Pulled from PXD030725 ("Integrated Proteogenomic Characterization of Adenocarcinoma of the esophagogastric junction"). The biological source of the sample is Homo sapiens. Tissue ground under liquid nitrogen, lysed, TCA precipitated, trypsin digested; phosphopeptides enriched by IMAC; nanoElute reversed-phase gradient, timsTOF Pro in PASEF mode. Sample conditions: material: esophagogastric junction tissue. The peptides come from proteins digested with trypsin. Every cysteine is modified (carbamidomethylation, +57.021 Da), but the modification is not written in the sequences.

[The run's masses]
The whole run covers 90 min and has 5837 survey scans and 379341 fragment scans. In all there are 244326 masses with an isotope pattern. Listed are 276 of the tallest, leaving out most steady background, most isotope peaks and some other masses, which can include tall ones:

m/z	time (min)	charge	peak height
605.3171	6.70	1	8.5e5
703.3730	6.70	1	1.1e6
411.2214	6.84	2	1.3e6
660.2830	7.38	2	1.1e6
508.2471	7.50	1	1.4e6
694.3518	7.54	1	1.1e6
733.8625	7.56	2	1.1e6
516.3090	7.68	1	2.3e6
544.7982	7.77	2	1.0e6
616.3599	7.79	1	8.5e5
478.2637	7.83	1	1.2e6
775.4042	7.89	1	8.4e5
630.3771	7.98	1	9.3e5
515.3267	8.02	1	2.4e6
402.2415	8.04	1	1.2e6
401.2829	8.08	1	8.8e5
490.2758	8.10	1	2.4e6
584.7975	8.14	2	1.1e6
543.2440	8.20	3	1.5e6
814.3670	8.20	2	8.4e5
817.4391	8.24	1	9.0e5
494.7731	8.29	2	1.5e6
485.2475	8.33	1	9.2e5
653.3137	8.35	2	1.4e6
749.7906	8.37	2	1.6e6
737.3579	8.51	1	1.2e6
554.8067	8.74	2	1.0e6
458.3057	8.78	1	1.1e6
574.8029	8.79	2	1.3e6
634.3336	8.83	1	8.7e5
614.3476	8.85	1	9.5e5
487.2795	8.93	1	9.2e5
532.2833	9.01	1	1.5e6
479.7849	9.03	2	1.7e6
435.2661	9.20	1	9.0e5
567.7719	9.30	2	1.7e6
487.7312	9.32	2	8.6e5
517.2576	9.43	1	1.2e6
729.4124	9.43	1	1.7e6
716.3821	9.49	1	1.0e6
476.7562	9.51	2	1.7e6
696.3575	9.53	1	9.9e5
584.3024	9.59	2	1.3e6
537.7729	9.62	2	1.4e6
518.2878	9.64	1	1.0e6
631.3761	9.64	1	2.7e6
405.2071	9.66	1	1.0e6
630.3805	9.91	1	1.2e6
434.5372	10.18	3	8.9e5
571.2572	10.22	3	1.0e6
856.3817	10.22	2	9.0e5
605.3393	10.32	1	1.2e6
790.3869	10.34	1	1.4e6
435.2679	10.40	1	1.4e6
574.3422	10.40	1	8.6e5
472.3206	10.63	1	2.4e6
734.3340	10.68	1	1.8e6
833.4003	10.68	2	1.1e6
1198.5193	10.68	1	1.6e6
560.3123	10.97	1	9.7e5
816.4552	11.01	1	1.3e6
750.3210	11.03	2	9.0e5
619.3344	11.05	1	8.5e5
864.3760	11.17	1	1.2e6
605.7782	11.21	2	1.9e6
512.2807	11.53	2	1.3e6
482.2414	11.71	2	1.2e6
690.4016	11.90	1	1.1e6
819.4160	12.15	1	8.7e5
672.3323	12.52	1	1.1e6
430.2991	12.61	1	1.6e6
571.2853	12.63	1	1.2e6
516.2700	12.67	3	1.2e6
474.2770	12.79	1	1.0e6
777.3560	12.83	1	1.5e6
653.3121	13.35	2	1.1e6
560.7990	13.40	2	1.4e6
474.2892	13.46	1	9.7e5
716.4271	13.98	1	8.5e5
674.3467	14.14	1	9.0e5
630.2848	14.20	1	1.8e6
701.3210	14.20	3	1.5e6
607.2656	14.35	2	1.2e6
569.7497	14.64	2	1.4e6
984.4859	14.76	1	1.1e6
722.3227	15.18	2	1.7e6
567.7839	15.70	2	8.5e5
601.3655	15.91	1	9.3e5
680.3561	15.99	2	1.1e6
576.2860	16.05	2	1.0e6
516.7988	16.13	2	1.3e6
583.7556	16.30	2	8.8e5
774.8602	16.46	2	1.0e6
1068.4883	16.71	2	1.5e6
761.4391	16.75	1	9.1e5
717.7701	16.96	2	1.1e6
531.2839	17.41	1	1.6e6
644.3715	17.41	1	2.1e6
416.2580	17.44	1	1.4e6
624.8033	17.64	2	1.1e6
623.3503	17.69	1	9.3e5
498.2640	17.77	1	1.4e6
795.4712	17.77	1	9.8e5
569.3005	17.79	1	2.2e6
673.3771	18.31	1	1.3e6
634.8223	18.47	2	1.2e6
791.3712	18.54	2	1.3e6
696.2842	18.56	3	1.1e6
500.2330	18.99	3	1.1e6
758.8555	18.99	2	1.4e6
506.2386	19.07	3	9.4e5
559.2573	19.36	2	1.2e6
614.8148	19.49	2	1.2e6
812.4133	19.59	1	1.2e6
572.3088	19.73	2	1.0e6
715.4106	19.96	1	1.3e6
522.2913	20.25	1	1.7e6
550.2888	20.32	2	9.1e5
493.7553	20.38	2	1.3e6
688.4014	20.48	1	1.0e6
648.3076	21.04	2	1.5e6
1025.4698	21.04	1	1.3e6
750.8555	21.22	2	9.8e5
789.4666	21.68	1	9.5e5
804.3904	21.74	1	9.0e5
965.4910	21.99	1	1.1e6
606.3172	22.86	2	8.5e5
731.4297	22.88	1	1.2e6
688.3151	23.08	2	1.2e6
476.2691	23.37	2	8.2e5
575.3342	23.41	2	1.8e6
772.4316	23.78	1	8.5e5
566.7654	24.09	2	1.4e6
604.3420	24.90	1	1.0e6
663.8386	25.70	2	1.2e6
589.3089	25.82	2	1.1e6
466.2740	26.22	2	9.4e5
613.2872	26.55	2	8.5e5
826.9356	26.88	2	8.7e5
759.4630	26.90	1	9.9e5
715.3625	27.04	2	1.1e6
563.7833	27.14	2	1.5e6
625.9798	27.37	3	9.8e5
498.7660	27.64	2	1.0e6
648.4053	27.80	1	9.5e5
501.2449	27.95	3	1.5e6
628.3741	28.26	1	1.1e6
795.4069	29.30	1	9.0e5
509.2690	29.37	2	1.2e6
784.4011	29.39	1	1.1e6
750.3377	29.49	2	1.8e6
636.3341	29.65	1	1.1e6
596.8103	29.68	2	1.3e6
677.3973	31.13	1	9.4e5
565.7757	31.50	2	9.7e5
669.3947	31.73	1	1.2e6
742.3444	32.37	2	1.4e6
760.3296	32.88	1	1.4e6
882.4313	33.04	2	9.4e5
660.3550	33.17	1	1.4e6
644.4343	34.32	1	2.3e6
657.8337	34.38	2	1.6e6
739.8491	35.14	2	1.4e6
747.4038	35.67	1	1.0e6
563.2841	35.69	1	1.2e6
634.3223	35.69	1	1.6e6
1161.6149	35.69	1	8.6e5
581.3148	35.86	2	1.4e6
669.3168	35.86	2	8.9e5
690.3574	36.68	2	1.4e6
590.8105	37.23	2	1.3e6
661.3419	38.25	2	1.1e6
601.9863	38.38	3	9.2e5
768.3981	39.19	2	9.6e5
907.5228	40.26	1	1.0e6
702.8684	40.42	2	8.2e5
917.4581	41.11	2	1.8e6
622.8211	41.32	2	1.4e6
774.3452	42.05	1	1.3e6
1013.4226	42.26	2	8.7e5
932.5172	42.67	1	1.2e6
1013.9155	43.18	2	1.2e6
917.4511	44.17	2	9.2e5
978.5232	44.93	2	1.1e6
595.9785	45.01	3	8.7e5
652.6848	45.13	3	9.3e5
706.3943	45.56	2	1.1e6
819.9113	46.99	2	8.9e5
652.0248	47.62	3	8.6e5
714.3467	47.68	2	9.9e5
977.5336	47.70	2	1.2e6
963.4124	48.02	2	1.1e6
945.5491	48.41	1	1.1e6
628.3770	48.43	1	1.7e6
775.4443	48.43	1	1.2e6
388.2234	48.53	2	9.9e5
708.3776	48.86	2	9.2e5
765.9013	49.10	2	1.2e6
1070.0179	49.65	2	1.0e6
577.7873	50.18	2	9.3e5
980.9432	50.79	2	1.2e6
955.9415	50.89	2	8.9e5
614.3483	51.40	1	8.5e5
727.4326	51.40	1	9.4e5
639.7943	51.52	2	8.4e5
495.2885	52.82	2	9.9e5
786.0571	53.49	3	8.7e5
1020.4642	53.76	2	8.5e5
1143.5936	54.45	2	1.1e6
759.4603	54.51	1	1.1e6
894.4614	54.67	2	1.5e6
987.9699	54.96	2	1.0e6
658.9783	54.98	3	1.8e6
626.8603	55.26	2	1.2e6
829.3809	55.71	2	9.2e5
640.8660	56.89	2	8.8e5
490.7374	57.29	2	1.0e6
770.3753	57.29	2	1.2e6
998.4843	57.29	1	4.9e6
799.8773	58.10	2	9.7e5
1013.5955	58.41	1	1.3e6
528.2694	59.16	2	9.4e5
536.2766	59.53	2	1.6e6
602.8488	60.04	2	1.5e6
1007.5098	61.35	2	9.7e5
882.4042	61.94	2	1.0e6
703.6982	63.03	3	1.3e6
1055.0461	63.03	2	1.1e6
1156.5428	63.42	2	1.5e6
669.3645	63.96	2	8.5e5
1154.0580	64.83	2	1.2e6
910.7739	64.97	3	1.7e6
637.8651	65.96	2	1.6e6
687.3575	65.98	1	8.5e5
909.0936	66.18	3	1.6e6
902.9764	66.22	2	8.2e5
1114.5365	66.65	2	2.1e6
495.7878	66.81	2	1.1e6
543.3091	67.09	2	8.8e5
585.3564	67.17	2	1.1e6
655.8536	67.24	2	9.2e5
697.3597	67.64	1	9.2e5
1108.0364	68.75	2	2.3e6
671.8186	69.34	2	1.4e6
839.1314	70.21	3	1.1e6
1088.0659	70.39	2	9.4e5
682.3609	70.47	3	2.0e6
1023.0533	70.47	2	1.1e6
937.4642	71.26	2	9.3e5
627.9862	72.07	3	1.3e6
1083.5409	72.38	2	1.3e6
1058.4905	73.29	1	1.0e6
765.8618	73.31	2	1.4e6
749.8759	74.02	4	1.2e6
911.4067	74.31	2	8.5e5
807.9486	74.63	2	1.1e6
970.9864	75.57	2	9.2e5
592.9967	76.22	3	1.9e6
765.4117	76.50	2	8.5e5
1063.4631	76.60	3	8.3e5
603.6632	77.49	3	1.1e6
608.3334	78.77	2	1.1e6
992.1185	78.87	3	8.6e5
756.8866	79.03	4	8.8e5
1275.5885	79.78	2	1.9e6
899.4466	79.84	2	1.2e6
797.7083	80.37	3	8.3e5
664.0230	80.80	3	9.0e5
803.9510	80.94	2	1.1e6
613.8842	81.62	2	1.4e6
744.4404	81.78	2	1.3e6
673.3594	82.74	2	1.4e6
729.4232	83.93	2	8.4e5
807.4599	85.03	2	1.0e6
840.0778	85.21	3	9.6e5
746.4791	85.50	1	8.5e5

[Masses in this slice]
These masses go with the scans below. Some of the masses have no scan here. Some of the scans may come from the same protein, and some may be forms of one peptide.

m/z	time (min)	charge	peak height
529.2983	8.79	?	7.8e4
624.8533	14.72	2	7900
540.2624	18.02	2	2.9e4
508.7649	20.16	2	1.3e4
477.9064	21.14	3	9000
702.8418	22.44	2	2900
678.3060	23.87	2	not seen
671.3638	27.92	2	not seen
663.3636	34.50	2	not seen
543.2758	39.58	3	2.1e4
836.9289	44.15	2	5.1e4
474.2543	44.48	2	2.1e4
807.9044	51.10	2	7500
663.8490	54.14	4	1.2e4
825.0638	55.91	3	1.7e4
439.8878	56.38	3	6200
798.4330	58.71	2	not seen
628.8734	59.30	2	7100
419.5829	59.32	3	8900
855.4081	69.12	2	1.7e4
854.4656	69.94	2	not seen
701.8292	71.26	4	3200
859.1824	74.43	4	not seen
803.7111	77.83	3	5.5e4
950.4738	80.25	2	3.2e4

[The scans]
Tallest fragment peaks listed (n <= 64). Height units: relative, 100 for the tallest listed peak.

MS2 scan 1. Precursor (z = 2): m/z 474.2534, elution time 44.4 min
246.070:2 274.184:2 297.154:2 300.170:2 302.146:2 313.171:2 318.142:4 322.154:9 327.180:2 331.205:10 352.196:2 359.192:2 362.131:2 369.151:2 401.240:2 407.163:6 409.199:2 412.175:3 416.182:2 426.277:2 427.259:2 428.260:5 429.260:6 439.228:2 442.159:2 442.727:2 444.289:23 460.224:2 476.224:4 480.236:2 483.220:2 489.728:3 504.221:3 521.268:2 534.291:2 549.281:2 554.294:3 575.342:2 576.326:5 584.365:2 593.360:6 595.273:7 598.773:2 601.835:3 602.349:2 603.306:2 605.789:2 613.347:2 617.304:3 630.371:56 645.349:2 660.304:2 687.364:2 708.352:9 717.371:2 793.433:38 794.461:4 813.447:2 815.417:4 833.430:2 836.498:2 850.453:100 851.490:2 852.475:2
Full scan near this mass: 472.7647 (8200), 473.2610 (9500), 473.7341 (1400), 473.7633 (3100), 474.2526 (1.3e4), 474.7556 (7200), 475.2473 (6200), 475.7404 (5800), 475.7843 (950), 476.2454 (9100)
Call: PGYWIGVR
Chance of being right: 0.99
From: Tubulin-folding cofactor B (TBCB, Q99426)
Marked peaks:
y2	274.184
y3	331.205
y4	444.289
y5	630.371
y6	793.433
y7	850.453
b3	318.142
b4	504.221
b5	617.304
y4-18	426.277
y4-17	427.259
y5-17	613.347
y7-17	833.430
a4	476.224
int. WI	300.170

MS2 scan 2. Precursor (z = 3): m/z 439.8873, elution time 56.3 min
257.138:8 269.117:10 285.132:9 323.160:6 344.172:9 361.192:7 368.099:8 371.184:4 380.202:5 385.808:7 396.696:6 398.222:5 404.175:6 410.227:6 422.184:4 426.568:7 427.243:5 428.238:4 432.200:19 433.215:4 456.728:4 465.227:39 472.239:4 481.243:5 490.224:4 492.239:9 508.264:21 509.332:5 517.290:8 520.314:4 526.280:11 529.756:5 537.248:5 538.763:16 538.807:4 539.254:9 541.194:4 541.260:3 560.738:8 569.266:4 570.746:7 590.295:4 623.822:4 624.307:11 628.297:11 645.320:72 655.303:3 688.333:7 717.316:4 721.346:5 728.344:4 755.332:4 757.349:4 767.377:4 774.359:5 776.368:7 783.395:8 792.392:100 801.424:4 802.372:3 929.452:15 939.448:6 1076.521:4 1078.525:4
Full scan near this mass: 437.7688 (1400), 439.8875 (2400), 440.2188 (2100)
Call: AGIFHFHFWR
Chance of being right: 0.99
From: Calpain-5 (CAPN5, O15484)
Marked peaks:
y2	361.192
y3	508.264
y4	645.320
y4^2+	323.160
y5	792.392
y5^2+	396.696
y6	929.452
y6^2+	465.227
y7	1076.521
y7^2+	538.763
y9^2+	623.822
b5	526.280
y2-17	344.172
y4-17	628.297
b8-18	939.448
int. FH-28	257.138
int. FH	285.132
int. FHF	432.200

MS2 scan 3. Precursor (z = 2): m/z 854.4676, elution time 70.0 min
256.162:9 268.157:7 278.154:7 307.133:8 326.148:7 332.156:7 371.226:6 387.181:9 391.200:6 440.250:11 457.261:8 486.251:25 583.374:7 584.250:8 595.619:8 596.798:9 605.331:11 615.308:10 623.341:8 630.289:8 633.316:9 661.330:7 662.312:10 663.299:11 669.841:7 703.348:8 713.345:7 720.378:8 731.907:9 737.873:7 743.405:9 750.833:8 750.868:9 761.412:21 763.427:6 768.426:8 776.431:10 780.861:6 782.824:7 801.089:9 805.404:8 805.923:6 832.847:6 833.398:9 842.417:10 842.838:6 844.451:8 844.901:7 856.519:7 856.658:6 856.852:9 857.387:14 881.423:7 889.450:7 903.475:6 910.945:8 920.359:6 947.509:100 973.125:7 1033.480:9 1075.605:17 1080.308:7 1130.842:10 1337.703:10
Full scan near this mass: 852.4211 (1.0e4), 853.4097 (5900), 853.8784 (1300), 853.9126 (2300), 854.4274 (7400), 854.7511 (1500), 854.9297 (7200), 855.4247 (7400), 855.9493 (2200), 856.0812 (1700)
Call: VGLTDFKPGYWIGVR
Chance of being right: 0.70
From: Tubulin-folding cofactor B (TBCB, Q99426), if the peptide is right
Marked peaks:
y8	947.509
y9	1075.605
y11	1337.703
y13^2+	776.431
b4	371.226
b5	486.251
b6	633.316
b7	761.412
b6-18	615.308
b7-18	743.405

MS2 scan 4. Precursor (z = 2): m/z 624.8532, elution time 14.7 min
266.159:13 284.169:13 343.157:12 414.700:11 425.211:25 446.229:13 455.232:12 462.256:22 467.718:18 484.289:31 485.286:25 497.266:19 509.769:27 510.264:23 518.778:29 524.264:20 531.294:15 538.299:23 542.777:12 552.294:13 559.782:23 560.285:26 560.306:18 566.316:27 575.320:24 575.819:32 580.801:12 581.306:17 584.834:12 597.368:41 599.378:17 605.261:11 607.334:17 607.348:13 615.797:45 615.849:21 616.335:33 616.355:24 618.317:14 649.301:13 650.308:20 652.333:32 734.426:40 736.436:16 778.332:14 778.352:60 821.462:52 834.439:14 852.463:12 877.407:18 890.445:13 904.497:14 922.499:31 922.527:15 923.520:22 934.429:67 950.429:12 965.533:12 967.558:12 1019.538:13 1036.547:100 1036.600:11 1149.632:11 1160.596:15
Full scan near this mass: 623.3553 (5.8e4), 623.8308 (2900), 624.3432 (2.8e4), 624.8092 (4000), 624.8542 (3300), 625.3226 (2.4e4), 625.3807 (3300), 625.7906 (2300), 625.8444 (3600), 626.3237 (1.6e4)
Call: VINTSHLSIHK
Chance of being right: 0.99
From: Calpain-5 (CAPN5, O15484)
Marked peaks:
y2	284.169
y4	484.289
y5	597.368
y6	734.426
y7	821.462
y8	922.499
y9	1036.547
y9^2+	518.778
y10	1149.632
y10^2+	575.320
b6	652.333
b8	852.463
b9	965.533
y2-18	266.159
y8-18	904.497
y9-17	1019.538
y9-18^2+	509.769
y9-17^2+	510.264
y10-18^2+	566.316
b5-18	497.266
b8-18	834.439
prec-18^2+	615.849
prec-17^2+	616.335
int. SHLS	425.211
y10^2+ isotope	575.819
prec-18^2+ isotope	616.355

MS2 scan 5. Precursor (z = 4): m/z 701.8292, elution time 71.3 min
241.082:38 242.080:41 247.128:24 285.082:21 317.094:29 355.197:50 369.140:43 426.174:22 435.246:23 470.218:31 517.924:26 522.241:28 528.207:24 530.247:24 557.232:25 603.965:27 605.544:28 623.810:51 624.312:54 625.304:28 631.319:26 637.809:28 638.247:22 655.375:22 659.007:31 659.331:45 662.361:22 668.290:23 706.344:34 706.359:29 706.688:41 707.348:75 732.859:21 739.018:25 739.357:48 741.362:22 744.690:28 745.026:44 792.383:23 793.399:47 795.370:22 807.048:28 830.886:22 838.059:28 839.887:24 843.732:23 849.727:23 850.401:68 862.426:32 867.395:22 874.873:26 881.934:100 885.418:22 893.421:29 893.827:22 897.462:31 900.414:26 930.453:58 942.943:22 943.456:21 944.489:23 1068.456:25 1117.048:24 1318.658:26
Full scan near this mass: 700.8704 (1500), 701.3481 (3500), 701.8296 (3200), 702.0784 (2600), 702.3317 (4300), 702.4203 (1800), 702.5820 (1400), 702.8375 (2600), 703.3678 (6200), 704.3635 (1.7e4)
Call: EQEWDPEKPNAYAGIFHFHFWR
Chance of being right: 0.90
From: Calpain-5 (CAPN5, O15484)
Marked peaks:
y5	792.383
y9^2+	623.810
y10^2+	659.331
y12^3+	517.924
y14^2+	881.934
y17^3+	706.359
y18^3+	744.690
y20^3+	849.727
y7-17^2+	530.247
b2-17	241.082
b3-18	369.140
int. PEK	355.197
int. DPEK	470.218
int. EWDP	528.207
y9^2+ isotope	624.312
y17^3+ isotope	706.688
y18^3+ isotope	745.026

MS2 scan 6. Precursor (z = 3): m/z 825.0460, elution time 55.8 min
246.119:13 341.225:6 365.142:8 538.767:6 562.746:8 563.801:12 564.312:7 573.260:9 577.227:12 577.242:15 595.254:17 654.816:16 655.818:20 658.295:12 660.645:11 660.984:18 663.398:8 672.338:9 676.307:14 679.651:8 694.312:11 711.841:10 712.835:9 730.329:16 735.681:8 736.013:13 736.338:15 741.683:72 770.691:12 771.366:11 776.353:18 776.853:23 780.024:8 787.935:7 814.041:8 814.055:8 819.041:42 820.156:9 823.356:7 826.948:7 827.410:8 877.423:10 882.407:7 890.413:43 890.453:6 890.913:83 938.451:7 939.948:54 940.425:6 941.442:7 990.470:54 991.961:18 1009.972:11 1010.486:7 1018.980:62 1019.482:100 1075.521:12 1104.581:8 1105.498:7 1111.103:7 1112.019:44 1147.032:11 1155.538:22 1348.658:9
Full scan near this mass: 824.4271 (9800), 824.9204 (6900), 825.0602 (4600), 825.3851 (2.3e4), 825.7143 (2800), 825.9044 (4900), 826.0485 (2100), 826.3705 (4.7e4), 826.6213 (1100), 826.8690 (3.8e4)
Call: YSWGTVEVENPHHCDFLNLR
Chance of being right: 0.99
From: Septin-1 (SEPTIN1, Q8WYJ6)
Marked peaks:
y10^2+	654.816
y11^2+	711.841
y12^2+	776.353
y14^2+	890.413
y15^2+	939.948
y16^2+	990.470
y17^2+	1018.980
y17^3+	679.651
y18^2+	1112.019
y18^3+	741.683
y19^2+	1155.538
y19^3+	770.691
b5	595.254
b6	694.312
b7	823.356
y17-18^2+	1009.972
y19-17^2+	1147.032
b5-18	577.242
b6-18	676.307
prec-18^3+	819.041
y12^2+ isotope	776.853
y14^2+ isotope	890.913
y17^2+ isotope	1019.482

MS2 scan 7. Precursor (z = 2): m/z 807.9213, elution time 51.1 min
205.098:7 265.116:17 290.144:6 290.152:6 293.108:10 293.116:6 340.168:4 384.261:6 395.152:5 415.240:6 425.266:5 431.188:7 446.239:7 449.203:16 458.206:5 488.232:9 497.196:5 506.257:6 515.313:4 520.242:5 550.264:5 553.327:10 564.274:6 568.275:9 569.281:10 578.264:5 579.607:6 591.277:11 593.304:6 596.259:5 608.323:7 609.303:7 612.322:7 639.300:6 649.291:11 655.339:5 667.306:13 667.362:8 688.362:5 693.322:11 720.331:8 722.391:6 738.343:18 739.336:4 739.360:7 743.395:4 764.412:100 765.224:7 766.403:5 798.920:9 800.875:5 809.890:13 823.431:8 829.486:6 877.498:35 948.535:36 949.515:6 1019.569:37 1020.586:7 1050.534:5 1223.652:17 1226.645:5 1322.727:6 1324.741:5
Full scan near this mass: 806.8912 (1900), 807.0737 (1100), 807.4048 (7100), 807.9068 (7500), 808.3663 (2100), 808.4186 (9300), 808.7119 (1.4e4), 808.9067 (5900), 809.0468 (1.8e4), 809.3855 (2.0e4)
Call: EYVGFAALPNQLHR
Chance of being right: 0.99
From: Septin-1 (SEPTIN1, Q8WYJ6)
Marked peaks:
y3	425.266
y4	553.327
y5	667.362
y6	764.412
y7	877.498
y8	948.535
y9	1019.569
y11	1223.652
y12	1322.727
y13^2+	743.395
b2	293.116
b4	449.203
b6	667.306
b7	738.343
b4-18	431.188
b5-18	578.264
b6-18	649.291
b7-18	720.331
a2	265.116
prec-18^2+	798.920
int. GF	205.098

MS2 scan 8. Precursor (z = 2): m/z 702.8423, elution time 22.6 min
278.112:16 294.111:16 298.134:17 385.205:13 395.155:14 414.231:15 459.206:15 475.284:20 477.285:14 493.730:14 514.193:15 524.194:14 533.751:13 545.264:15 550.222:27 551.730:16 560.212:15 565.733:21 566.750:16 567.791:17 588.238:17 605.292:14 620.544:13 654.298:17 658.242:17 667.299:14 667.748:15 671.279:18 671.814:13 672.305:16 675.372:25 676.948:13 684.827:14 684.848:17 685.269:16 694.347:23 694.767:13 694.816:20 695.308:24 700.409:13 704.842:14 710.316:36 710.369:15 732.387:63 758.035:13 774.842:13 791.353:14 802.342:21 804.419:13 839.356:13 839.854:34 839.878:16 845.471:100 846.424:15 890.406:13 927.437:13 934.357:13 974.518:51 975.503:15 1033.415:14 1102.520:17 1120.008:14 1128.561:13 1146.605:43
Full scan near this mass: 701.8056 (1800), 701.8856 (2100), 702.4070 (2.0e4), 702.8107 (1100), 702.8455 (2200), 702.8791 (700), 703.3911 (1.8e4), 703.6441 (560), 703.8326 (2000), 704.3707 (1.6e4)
Call: EEATEIEQTVQK
Chance of being right: 0.99
From: DNA polymerase lambda (POLL, Q9UGP5)
Marked peaks:
y4	475.284
y6	732.387
y7	845.471
y8	974.518
y10	1146.605
b5	560.212
b7	802.342
y7-18^2+	414.231

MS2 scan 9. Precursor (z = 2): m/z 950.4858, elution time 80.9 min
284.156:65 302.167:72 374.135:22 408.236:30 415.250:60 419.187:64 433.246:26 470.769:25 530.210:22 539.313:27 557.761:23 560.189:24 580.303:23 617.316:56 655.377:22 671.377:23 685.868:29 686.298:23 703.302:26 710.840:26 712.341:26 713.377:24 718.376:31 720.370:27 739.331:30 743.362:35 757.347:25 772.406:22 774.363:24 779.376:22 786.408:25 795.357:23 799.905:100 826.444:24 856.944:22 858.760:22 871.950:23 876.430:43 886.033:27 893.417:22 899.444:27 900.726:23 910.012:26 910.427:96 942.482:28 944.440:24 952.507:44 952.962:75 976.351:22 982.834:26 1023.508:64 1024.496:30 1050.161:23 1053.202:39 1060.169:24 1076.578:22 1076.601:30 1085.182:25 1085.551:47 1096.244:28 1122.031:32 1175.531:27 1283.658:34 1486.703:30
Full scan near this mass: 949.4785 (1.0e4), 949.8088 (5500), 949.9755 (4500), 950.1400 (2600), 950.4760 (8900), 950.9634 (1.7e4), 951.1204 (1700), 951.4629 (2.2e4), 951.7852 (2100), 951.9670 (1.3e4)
Call: STLIN[Deamidated]SLFLTNLYEDR
Chance of being right: 0.40
From: Septin-1 (SEPTIN1, Q8WYJ6), if the peptide is right
Marked peaks:
y3	419.187
y7	910.427
y8	1023.508
y10	1283.658
y12^2+	743.362
y13^2+	799.905
b3	302.167
b4	415.250
b6	617.316
b3-18	284.156
b7-17	713.377

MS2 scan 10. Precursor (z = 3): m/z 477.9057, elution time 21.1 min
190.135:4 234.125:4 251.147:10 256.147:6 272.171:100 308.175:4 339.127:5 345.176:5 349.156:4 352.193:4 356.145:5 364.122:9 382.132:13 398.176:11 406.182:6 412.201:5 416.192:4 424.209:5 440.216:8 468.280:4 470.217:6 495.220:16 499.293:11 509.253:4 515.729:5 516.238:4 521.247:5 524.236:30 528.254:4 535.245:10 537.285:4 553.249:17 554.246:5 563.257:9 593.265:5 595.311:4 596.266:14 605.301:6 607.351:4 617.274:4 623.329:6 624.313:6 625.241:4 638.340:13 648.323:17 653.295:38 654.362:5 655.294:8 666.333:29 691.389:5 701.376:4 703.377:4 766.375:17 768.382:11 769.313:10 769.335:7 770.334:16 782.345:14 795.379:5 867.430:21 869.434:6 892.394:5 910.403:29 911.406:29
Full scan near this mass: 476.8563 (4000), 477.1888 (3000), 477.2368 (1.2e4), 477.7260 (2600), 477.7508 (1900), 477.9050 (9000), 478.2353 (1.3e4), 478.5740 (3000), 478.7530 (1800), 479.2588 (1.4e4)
Call: LHGAWTLHEDPR
Chance of being right: 0.99
From: Calpain-5 (CAPN5, O15484)
Marked peaks:
y2	272.171
y4	516.238
y5	653.295
y6	766.375
y7	867.430
y11^3+	440.216
b2	251.147
b3	308.175
b6	666.333
b6-18	648.323
a6	638.340
int. TLH	352.193
int. HED-18	364.122
int. HED	382.132
int. GAWT	416.192
int. LHED	495.220

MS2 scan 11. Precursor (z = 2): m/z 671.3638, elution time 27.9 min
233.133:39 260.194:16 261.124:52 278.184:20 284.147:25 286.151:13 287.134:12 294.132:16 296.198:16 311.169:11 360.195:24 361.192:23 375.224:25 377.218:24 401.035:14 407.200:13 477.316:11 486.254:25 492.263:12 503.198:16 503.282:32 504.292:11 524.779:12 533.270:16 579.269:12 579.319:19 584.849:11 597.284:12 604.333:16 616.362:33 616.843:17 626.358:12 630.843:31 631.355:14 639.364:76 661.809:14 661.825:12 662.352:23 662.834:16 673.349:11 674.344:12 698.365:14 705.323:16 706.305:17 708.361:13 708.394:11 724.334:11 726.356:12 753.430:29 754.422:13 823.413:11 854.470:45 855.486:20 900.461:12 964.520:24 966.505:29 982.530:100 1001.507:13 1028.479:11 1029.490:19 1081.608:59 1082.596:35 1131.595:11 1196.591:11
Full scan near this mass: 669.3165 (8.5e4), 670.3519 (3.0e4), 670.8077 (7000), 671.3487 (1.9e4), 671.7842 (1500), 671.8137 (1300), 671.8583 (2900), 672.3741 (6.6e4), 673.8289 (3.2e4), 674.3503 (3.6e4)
Call: M[Oxidation]LVQTHLQDLK
Chance of being right: 0.99
From: Septin-1 (SEPTIN1, Q8WYJ6)
Marked peaks:
y2	260.194
y3	375.224
y4	503.282
y5	616.362
y6	753.430
y6^2+	377.218
y7	854.470
y8	982.530
y9	1081.608
b2	261.124
b3	360.195
b6	726.356
y4-17	486.254
y8-18	964.520
b3-64	296.198
b6-18	708.361
a2	233.133
a6	698.365
prec-64^2+	639.364
prec-18^2+	662.352

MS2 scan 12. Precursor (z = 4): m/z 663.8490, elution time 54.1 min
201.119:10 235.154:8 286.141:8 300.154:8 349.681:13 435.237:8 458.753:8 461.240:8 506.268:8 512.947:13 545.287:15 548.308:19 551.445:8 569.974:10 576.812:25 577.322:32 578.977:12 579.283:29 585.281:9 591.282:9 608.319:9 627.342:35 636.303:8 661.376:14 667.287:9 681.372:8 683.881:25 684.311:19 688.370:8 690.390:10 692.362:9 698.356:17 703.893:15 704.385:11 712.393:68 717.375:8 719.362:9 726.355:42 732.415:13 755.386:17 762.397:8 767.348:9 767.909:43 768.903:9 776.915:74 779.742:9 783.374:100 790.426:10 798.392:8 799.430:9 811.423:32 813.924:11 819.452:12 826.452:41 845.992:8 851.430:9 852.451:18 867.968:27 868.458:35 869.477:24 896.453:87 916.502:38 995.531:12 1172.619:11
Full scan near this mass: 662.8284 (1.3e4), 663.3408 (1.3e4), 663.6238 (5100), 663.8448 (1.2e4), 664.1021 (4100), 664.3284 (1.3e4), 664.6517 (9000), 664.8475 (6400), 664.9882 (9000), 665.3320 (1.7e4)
Call: not identified

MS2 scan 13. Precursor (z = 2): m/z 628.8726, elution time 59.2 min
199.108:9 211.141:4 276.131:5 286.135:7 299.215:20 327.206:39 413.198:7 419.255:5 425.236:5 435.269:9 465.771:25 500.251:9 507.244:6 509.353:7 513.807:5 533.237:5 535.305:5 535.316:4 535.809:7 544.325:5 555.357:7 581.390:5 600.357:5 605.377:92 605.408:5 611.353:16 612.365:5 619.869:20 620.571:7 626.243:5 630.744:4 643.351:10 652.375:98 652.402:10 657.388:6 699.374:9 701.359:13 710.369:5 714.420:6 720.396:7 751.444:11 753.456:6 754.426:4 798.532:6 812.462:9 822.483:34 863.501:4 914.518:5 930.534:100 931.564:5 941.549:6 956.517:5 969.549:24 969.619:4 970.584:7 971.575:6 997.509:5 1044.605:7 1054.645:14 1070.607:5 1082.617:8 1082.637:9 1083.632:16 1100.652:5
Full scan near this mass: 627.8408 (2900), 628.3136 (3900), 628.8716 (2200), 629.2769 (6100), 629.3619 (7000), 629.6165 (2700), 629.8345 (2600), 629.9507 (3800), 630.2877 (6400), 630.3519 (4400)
Call: GLRPLDVAFLR
Chance of being right: 0.99
From: Septin-1 (SEPTIN1, Q8WYJ6)
Marked peaks:
y3	435.269
y5	605.377
y6	720.396
y8	930.534
y8^2+	465.771
y10^2+	600.357
b6	652.375
b7	751.444
b8	822.483
b9	969.549
b10	1082.637
y9-17^2+	535.316
a3	299.215
a9	941.549
prec-18^2+	619.869
int. PLDV	425.236

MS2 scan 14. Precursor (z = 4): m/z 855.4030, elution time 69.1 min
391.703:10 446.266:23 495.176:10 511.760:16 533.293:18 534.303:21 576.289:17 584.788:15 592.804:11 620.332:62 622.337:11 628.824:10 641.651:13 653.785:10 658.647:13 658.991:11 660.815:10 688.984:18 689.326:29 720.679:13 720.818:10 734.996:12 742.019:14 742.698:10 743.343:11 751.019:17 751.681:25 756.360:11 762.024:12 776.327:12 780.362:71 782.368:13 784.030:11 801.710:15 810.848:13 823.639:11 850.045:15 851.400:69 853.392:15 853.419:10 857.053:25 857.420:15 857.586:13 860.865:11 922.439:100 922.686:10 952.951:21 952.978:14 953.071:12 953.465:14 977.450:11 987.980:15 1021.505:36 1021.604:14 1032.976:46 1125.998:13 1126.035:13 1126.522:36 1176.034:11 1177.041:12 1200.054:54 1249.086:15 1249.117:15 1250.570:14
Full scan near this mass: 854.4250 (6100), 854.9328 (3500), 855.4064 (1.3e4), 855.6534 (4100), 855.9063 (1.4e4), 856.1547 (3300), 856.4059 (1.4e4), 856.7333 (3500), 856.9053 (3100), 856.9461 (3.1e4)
Call: LFVDGISSHDLHQGQVGNCWFVAACSSLASR
Chance of being right: 0.90
From: Calpain-5 (CAPN5, O15484)
Marked peaks:
y4	446.266
y6	620.332
y7	780.362
y8	851.400
y9	922.439
y10	1021.505
y11^2+	584.788
b11^2+	592.804
b18^2+	952.978
b19^2+	1032.976
b19^3+	688.984
b20^2+	1126.035
b20^3+	751.019
b22^2+	1249.086

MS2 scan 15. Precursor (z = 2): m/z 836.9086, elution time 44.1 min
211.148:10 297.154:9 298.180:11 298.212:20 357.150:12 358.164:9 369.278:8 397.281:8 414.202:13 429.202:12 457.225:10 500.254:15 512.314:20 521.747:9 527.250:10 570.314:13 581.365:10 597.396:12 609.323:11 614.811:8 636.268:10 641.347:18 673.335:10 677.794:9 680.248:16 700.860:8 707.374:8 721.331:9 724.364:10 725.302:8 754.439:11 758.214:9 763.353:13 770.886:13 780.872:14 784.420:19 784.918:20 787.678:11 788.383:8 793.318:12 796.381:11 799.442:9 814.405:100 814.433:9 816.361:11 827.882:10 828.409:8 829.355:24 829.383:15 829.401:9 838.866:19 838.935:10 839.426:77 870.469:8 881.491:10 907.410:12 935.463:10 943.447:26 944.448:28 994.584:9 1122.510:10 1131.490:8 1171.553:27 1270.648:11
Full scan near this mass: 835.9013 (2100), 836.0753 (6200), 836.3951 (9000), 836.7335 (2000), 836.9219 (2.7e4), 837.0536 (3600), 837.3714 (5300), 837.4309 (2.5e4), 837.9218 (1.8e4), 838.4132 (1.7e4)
Call: LPTVNNQLIYCHSN
Chance of being right: 0.65
From: Calpain-5 (CAPN5, O15484), if the peptide is right
Marked peaks:
y3	357.150
y5	680.248
y6	793.318
b2	211.148
b13^2+	770.886
y9-17	1131.490
prec-17^2+	828.409

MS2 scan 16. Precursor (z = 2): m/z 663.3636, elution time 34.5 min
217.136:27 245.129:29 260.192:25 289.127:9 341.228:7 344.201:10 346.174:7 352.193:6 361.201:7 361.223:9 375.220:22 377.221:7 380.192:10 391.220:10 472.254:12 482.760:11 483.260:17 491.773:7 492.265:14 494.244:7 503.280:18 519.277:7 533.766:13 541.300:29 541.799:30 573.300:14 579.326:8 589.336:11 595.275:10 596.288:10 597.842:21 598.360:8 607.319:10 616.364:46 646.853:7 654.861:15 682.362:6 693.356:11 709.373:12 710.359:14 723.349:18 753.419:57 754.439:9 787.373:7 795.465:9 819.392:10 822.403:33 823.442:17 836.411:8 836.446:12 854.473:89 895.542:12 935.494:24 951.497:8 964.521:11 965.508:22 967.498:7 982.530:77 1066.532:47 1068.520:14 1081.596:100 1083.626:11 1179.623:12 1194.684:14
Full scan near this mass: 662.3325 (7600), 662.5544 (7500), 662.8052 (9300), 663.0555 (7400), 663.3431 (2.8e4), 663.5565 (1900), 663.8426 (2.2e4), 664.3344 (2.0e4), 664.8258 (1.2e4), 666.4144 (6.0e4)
Compared with scan 11, the neutral mass is about 16.00 Da lighter. The peaks in common include that scan's y3, y4, y5, y6, y6^2+, y7, y8 and y9. Moved by the same mass: scan 11's b2 to 245.129, b3 to 344.201, b6 to 710.359.
Call: MLVQTHLQDLK
Chance of being right: 0.99
From: Septin-1 (SEPTIN1, Q8WYJ6)
Marked peaks:
y2	260.192
y3	375.220
y4	503.280
y5	616.364
y6	753.419
y6^2+	377.221
y7	854.473
y8	982.530
y8^2+	491.773
y9	1081.596
y9^2+	541.300
y10	1194.684
y10^2+	597.842
b2	245.129
b3	344.201
b4	472.254
b5	573.300
b6	710.359
b7	823.442
b8	951.497
b9	1066.532
b9^2+	533.766
b10	1179.623
y5-18	598.360
y7-18	836.446
y8-18	964.521
y8-17	965.508
y8-18^2+	482.760
y8-17^2+	483.260
y10-17^2+	589.336
a2	217.136
a6	682.362
prec-17^2+	654.861
int. THL	352.193
y9^2+ isotope	541.799

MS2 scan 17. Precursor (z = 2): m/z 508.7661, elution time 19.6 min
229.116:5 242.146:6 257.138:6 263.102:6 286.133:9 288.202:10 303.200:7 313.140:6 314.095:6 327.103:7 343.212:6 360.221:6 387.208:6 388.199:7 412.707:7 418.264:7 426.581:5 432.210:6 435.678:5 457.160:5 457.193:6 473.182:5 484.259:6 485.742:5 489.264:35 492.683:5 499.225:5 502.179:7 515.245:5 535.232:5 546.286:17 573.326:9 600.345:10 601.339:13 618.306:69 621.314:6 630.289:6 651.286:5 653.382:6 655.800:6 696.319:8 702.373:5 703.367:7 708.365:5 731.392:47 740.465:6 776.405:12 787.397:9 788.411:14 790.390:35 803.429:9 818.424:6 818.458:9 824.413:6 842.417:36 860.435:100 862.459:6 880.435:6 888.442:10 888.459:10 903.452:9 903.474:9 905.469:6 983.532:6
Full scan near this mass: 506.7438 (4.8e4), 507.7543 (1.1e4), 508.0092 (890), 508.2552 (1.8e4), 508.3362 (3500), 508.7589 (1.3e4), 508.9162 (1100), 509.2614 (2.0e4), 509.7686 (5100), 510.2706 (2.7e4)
Call: GVEIEEGGVK
Chance of being right: 0.99
From: Septin-1 (SEPTIN1, Q8WYJ6)
Marked peaks:
y3	303.200
y4	360.221
y5	489.264
y6	618.306
y7	731.392
y8	860.435
b3	286.133
y8-18	842.417
b7-18	696.319
int. VE	229.116

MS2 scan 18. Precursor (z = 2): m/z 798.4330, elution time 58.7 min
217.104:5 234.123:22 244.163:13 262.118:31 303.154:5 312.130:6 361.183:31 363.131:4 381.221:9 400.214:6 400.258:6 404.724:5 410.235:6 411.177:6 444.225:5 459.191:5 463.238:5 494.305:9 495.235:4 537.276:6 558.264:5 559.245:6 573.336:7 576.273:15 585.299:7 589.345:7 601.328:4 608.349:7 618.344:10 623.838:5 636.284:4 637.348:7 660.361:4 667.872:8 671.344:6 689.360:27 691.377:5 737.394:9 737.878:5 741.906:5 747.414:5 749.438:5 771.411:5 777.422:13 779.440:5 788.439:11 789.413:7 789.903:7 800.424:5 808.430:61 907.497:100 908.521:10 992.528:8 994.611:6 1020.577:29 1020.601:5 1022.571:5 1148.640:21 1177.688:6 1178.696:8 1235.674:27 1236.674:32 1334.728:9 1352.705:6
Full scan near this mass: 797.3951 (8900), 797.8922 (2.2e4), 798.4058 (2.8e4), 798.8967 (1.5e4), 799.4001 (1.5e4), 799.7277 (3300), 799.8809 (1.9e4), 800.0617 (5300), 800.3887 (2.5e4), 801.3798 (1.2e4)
Call: NFVSQIVAENLHPK
Chance of being right: 0.99
From: Torsin-1B (TOR1B, O14657)
Marked peaks:
y2	244.163
y3	381.221
y4	494.305
y5	608.349
y6	737.394
y7	808.430
y7^2+	404.724
y8	907.497
y9	1020.577
y10	1148.640
y11	1235.674
y11^2+	618.344
y12	1334.728
y12^2+	667.872
b2	262.118
b3	361.183
b5	576.273
b6	689.360
b7	788.439
b12	1352.705
b5-18	558.264
b5-17	559.245
b6-18	671.344
b7-17	771.411
a2	234.123
prec-18^2+	789.413
prec-17^2+	789.903
y11 isotope	1236.674

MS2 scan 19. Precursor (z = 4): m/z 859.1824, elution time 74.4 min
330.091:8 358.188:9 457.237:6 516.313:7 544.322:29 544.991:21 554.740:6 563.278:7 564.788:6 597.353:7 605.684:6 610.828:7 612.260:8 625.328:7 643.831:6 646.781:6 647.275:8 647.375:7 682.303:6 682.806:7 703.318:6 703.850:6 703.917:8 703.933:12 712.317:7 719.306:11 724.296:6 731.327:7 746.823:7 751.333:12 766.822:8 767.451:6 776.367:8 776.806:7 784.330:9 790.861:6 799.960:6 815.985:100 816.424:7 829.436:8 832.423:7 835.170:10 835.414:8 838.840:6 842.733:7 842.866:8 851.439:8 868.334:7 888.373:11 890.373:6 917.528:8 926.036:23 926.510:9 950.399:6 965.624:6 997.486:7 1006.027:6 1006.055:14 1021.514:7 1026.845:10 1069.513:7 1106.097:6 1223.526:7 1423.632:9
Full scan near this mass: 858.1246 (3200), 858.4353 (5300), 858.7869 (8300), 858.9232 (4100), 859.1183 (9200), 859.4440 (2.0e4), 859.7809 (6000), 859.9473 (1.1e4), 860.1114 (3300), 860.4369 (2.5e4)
Call: LDEPPHTCWSSLCGYPQLVTQVHVLGAAGLK
Chance of being right: 0.90
From: Calpain-5 (CAPN5, O15484)
Marked peaks:
y6	516.313
y12^2+	597.353
y15^2+	767.451
y16^2+	815.985
y16^3+	544.322
y18^2+	926.036
y19^2+	1006.055
y21^2+	1106.097
b8	950.399
b10	1223.526
b10^2+	612.260
b12	1423.632
b12^2+	712.317
y18-17^2+	917.528
b11-18^2+	646.781
b12-18^2+	703.318

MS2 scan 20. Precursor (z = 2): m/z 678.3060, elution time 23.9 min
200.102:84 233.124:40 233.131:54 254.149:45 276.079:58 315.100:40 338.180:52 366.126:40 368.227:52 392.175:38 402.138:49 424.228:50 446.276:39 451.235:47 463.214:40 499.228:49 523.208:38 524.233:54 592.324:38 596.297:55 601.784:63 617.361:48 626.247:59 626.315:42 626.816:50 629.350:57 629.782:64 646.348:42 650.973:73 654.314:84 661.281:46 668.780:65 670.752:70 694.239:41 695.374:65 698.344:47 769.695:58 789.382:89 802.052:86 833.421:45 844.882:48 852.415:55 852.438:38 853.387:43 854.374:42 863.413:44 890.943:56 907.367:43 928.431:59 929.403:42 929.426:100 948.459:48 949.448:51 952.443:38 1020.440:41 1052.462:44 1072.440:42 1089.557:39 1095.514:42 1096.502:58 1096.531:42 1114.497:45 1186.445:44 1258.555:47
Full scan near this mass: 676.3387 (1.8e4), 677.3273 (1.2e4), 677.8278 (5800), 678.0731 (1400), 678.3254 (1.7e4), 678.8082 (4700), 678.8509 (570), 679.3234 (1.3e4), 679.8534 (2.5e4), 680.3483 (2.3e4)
Call: unidentified

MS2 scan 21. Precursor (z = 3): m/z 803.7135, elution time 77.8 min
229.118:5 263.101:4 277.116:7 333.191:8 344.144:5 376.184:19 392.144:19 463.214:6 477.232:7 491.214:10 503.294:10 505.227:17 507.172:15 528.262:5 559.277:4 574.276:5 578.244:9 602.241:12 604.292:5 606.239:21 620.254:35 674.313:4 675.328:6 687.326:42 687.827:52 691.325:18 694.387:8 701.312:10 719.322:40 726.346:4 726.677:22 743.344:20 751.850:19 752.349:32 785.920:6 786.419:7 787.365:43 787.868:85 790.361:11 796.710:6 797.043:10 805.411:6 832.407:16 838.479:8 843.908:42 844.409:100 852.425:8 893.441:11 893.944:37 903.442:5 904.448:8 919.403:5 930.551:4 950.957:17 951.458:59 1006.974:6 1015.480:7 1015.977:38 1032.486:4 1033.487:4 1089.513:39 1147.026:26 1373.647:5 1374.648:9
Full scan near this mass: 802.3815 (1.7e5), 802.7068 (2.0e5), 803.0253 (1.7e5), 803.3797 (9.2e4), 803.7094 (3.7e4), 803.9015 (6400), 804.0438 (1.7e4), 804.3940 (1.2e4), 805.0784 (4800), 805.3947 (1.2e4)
Call: no peptide assigned
A peptide near this m/z would explain some peaks: IDFEDVIAEPEGTHSFDGIWK [z=3] - b2 229.118, y2 333.191, b3 376.184, y4 503.294, b4 505.227, b5 620.254, b6 719.322, b7 832.407, y7 852.425, b8 903.442, b9 1032.486, y12 1373.647

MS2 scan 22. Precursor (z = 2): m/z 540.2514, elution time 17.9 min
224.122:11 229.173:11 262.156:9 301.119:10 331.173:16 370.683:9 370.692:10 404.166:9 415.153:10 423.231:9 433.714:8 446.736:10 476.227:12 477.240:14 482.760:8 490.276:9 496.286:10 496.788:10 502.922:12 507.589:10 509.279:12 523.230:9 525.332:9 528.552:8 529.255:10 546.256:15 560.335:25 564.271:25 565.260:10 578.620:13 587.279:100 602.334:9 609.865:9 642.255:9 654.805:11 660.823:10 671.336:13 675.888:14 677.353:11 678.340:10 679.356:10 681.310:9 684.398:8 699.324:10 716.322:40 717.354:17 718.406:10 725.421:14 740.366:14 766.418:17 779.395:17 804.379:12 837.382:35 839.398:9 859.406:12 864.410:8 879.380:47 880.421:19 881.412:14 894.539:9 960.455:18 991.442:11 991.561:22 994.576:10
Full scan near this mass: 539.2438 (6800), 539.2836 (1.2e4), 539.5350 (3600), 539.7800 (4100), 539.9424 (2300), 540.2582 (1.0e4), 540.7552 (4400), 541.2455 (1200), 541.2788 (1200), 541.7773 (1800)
Call: ELCLSSQSR
Chance of being right: 0.90
From: Dynamin-binding protein (DNMBP, Q6XZF7)
Marked peaks:
y4	477.240
y5	564.271
y6	677.353
y7	837.382
y5-18	546.256

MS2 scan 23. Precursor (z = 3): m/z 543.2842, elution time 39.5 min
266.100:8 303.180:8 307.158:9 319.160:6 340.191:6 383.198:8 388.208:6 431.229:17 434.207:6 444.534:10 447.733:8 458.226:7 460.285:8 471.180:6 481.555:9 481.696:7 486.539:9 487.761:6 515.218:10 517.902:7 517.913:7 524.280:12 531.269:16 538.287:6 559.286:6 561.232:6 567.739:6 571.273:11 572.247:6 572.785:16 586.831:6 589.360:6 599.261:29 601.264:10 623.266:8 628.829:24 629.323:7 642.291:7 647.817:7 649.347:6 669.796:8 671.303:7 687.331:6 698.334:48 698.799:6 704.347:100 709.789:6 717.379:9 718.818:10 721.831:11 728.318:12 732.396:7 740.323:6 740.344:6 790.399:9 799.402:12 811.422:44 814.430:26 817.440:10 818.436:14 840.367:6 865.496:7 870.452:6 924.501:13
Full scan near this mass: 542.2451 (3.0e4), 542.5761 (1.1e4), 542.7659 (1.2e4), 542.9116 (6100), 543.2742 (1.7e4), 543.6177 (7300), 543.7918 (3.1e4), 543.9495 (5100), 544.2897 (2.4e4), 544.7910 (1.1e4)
Call: KPEDEVLICIQQR
Chance of being right: 0.99
From: Calpain-5 (CAPN5, O15484)
Marked peaks:
y2	303.180
y3	431.229
y5	704.347
y6	817.440
b5	599.261
b6	698.334
b7	811.422
b8	924.501
y5-17	687.331
y10-17^2+	628.829
a5	571.273
prec^2+	814.430

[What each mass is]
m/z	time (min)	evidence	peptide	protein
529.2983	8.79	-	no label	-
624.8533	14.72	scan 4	VINTSHLSIHK	CAPN5
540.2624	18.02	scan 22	ELCLSSQSR	DNMBP
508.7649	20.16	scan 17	GVEIEEGGVK	SEPTIN1
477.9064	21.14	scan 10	LHGAWTLHEDPR	CAPN5
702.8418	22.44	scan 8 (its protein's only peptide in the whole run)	EEATEIEQTVQK	POLL (rests on one peptide)
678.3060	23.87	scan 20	no label	-
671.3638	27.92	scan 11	M[Oxidation]LVQTHLQDLK	SEPTIN1
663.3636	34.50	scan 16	MLVQTHLQDLK	SEPTIN1
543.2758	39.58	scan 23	KPEDEVLICIQQR	CAPN5
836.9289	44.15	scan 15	LPTVNNQLIYCHSN (uncertain)	CAPN5, if the peptide is right
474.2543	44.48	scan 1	PGYWIGVR	TBCB
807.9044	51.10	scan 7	EYVGFAALPNQLHR	SEPTIN1
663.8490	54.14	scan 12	no label	-
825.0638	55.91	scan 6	YSWGTVEVENPHHCDFLNLR	SEPTIN1
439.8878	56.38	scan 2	AGIFHFHFWR	CAPN5
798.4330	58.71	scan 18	NFVSQIVAENLHPK	TOR1B
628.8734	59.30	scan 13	GLRPLDVAFLR	SEPTIN1
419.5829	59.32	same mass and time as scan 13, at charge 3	GLRPLDVAFLR	SEPTIN1
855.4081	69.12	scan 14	LFVDGISSHDLHQGQVGNCWFVAACSSLASR	CAPN5
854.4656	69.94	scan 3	VGLTDFKPGYWIGVR (uncertain)	TBCB, if the peptide is right
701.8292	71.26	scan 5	EQEWDPEKPNAYAGIFHFHFWR	CAPN5
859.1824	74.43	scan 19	LDEPPHTCWSSLCGYPQLVTQVHVLGAAGLK	CAPN5
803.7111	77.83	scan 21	no label	-
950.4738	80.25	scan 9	STLIN[Deamidated]SLFLTNLYEDR (only a guess)	SEPTIN1, if the peptide is right

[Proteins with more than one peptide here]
- Scans 2, 4, 5, 10, 14, 19 and 23: 7 peptides of Calpain-5 (CAPN5, O15484). These scans cover residues 63-93, 106-127, 342-352, 359-370, 396-408 and 500-530 of its 640 residues. Scan 15 may belong here too.
- Scans 6, 7, 11, 13, 16 and 17: 5 peptides of Septin-1 (SEPTIN1, Q8WYJ6). These scans cover residues 9-22, 78-87, 152-162, 252-271 and 273-283 of its 372 residues. Scan 9 may belong here too.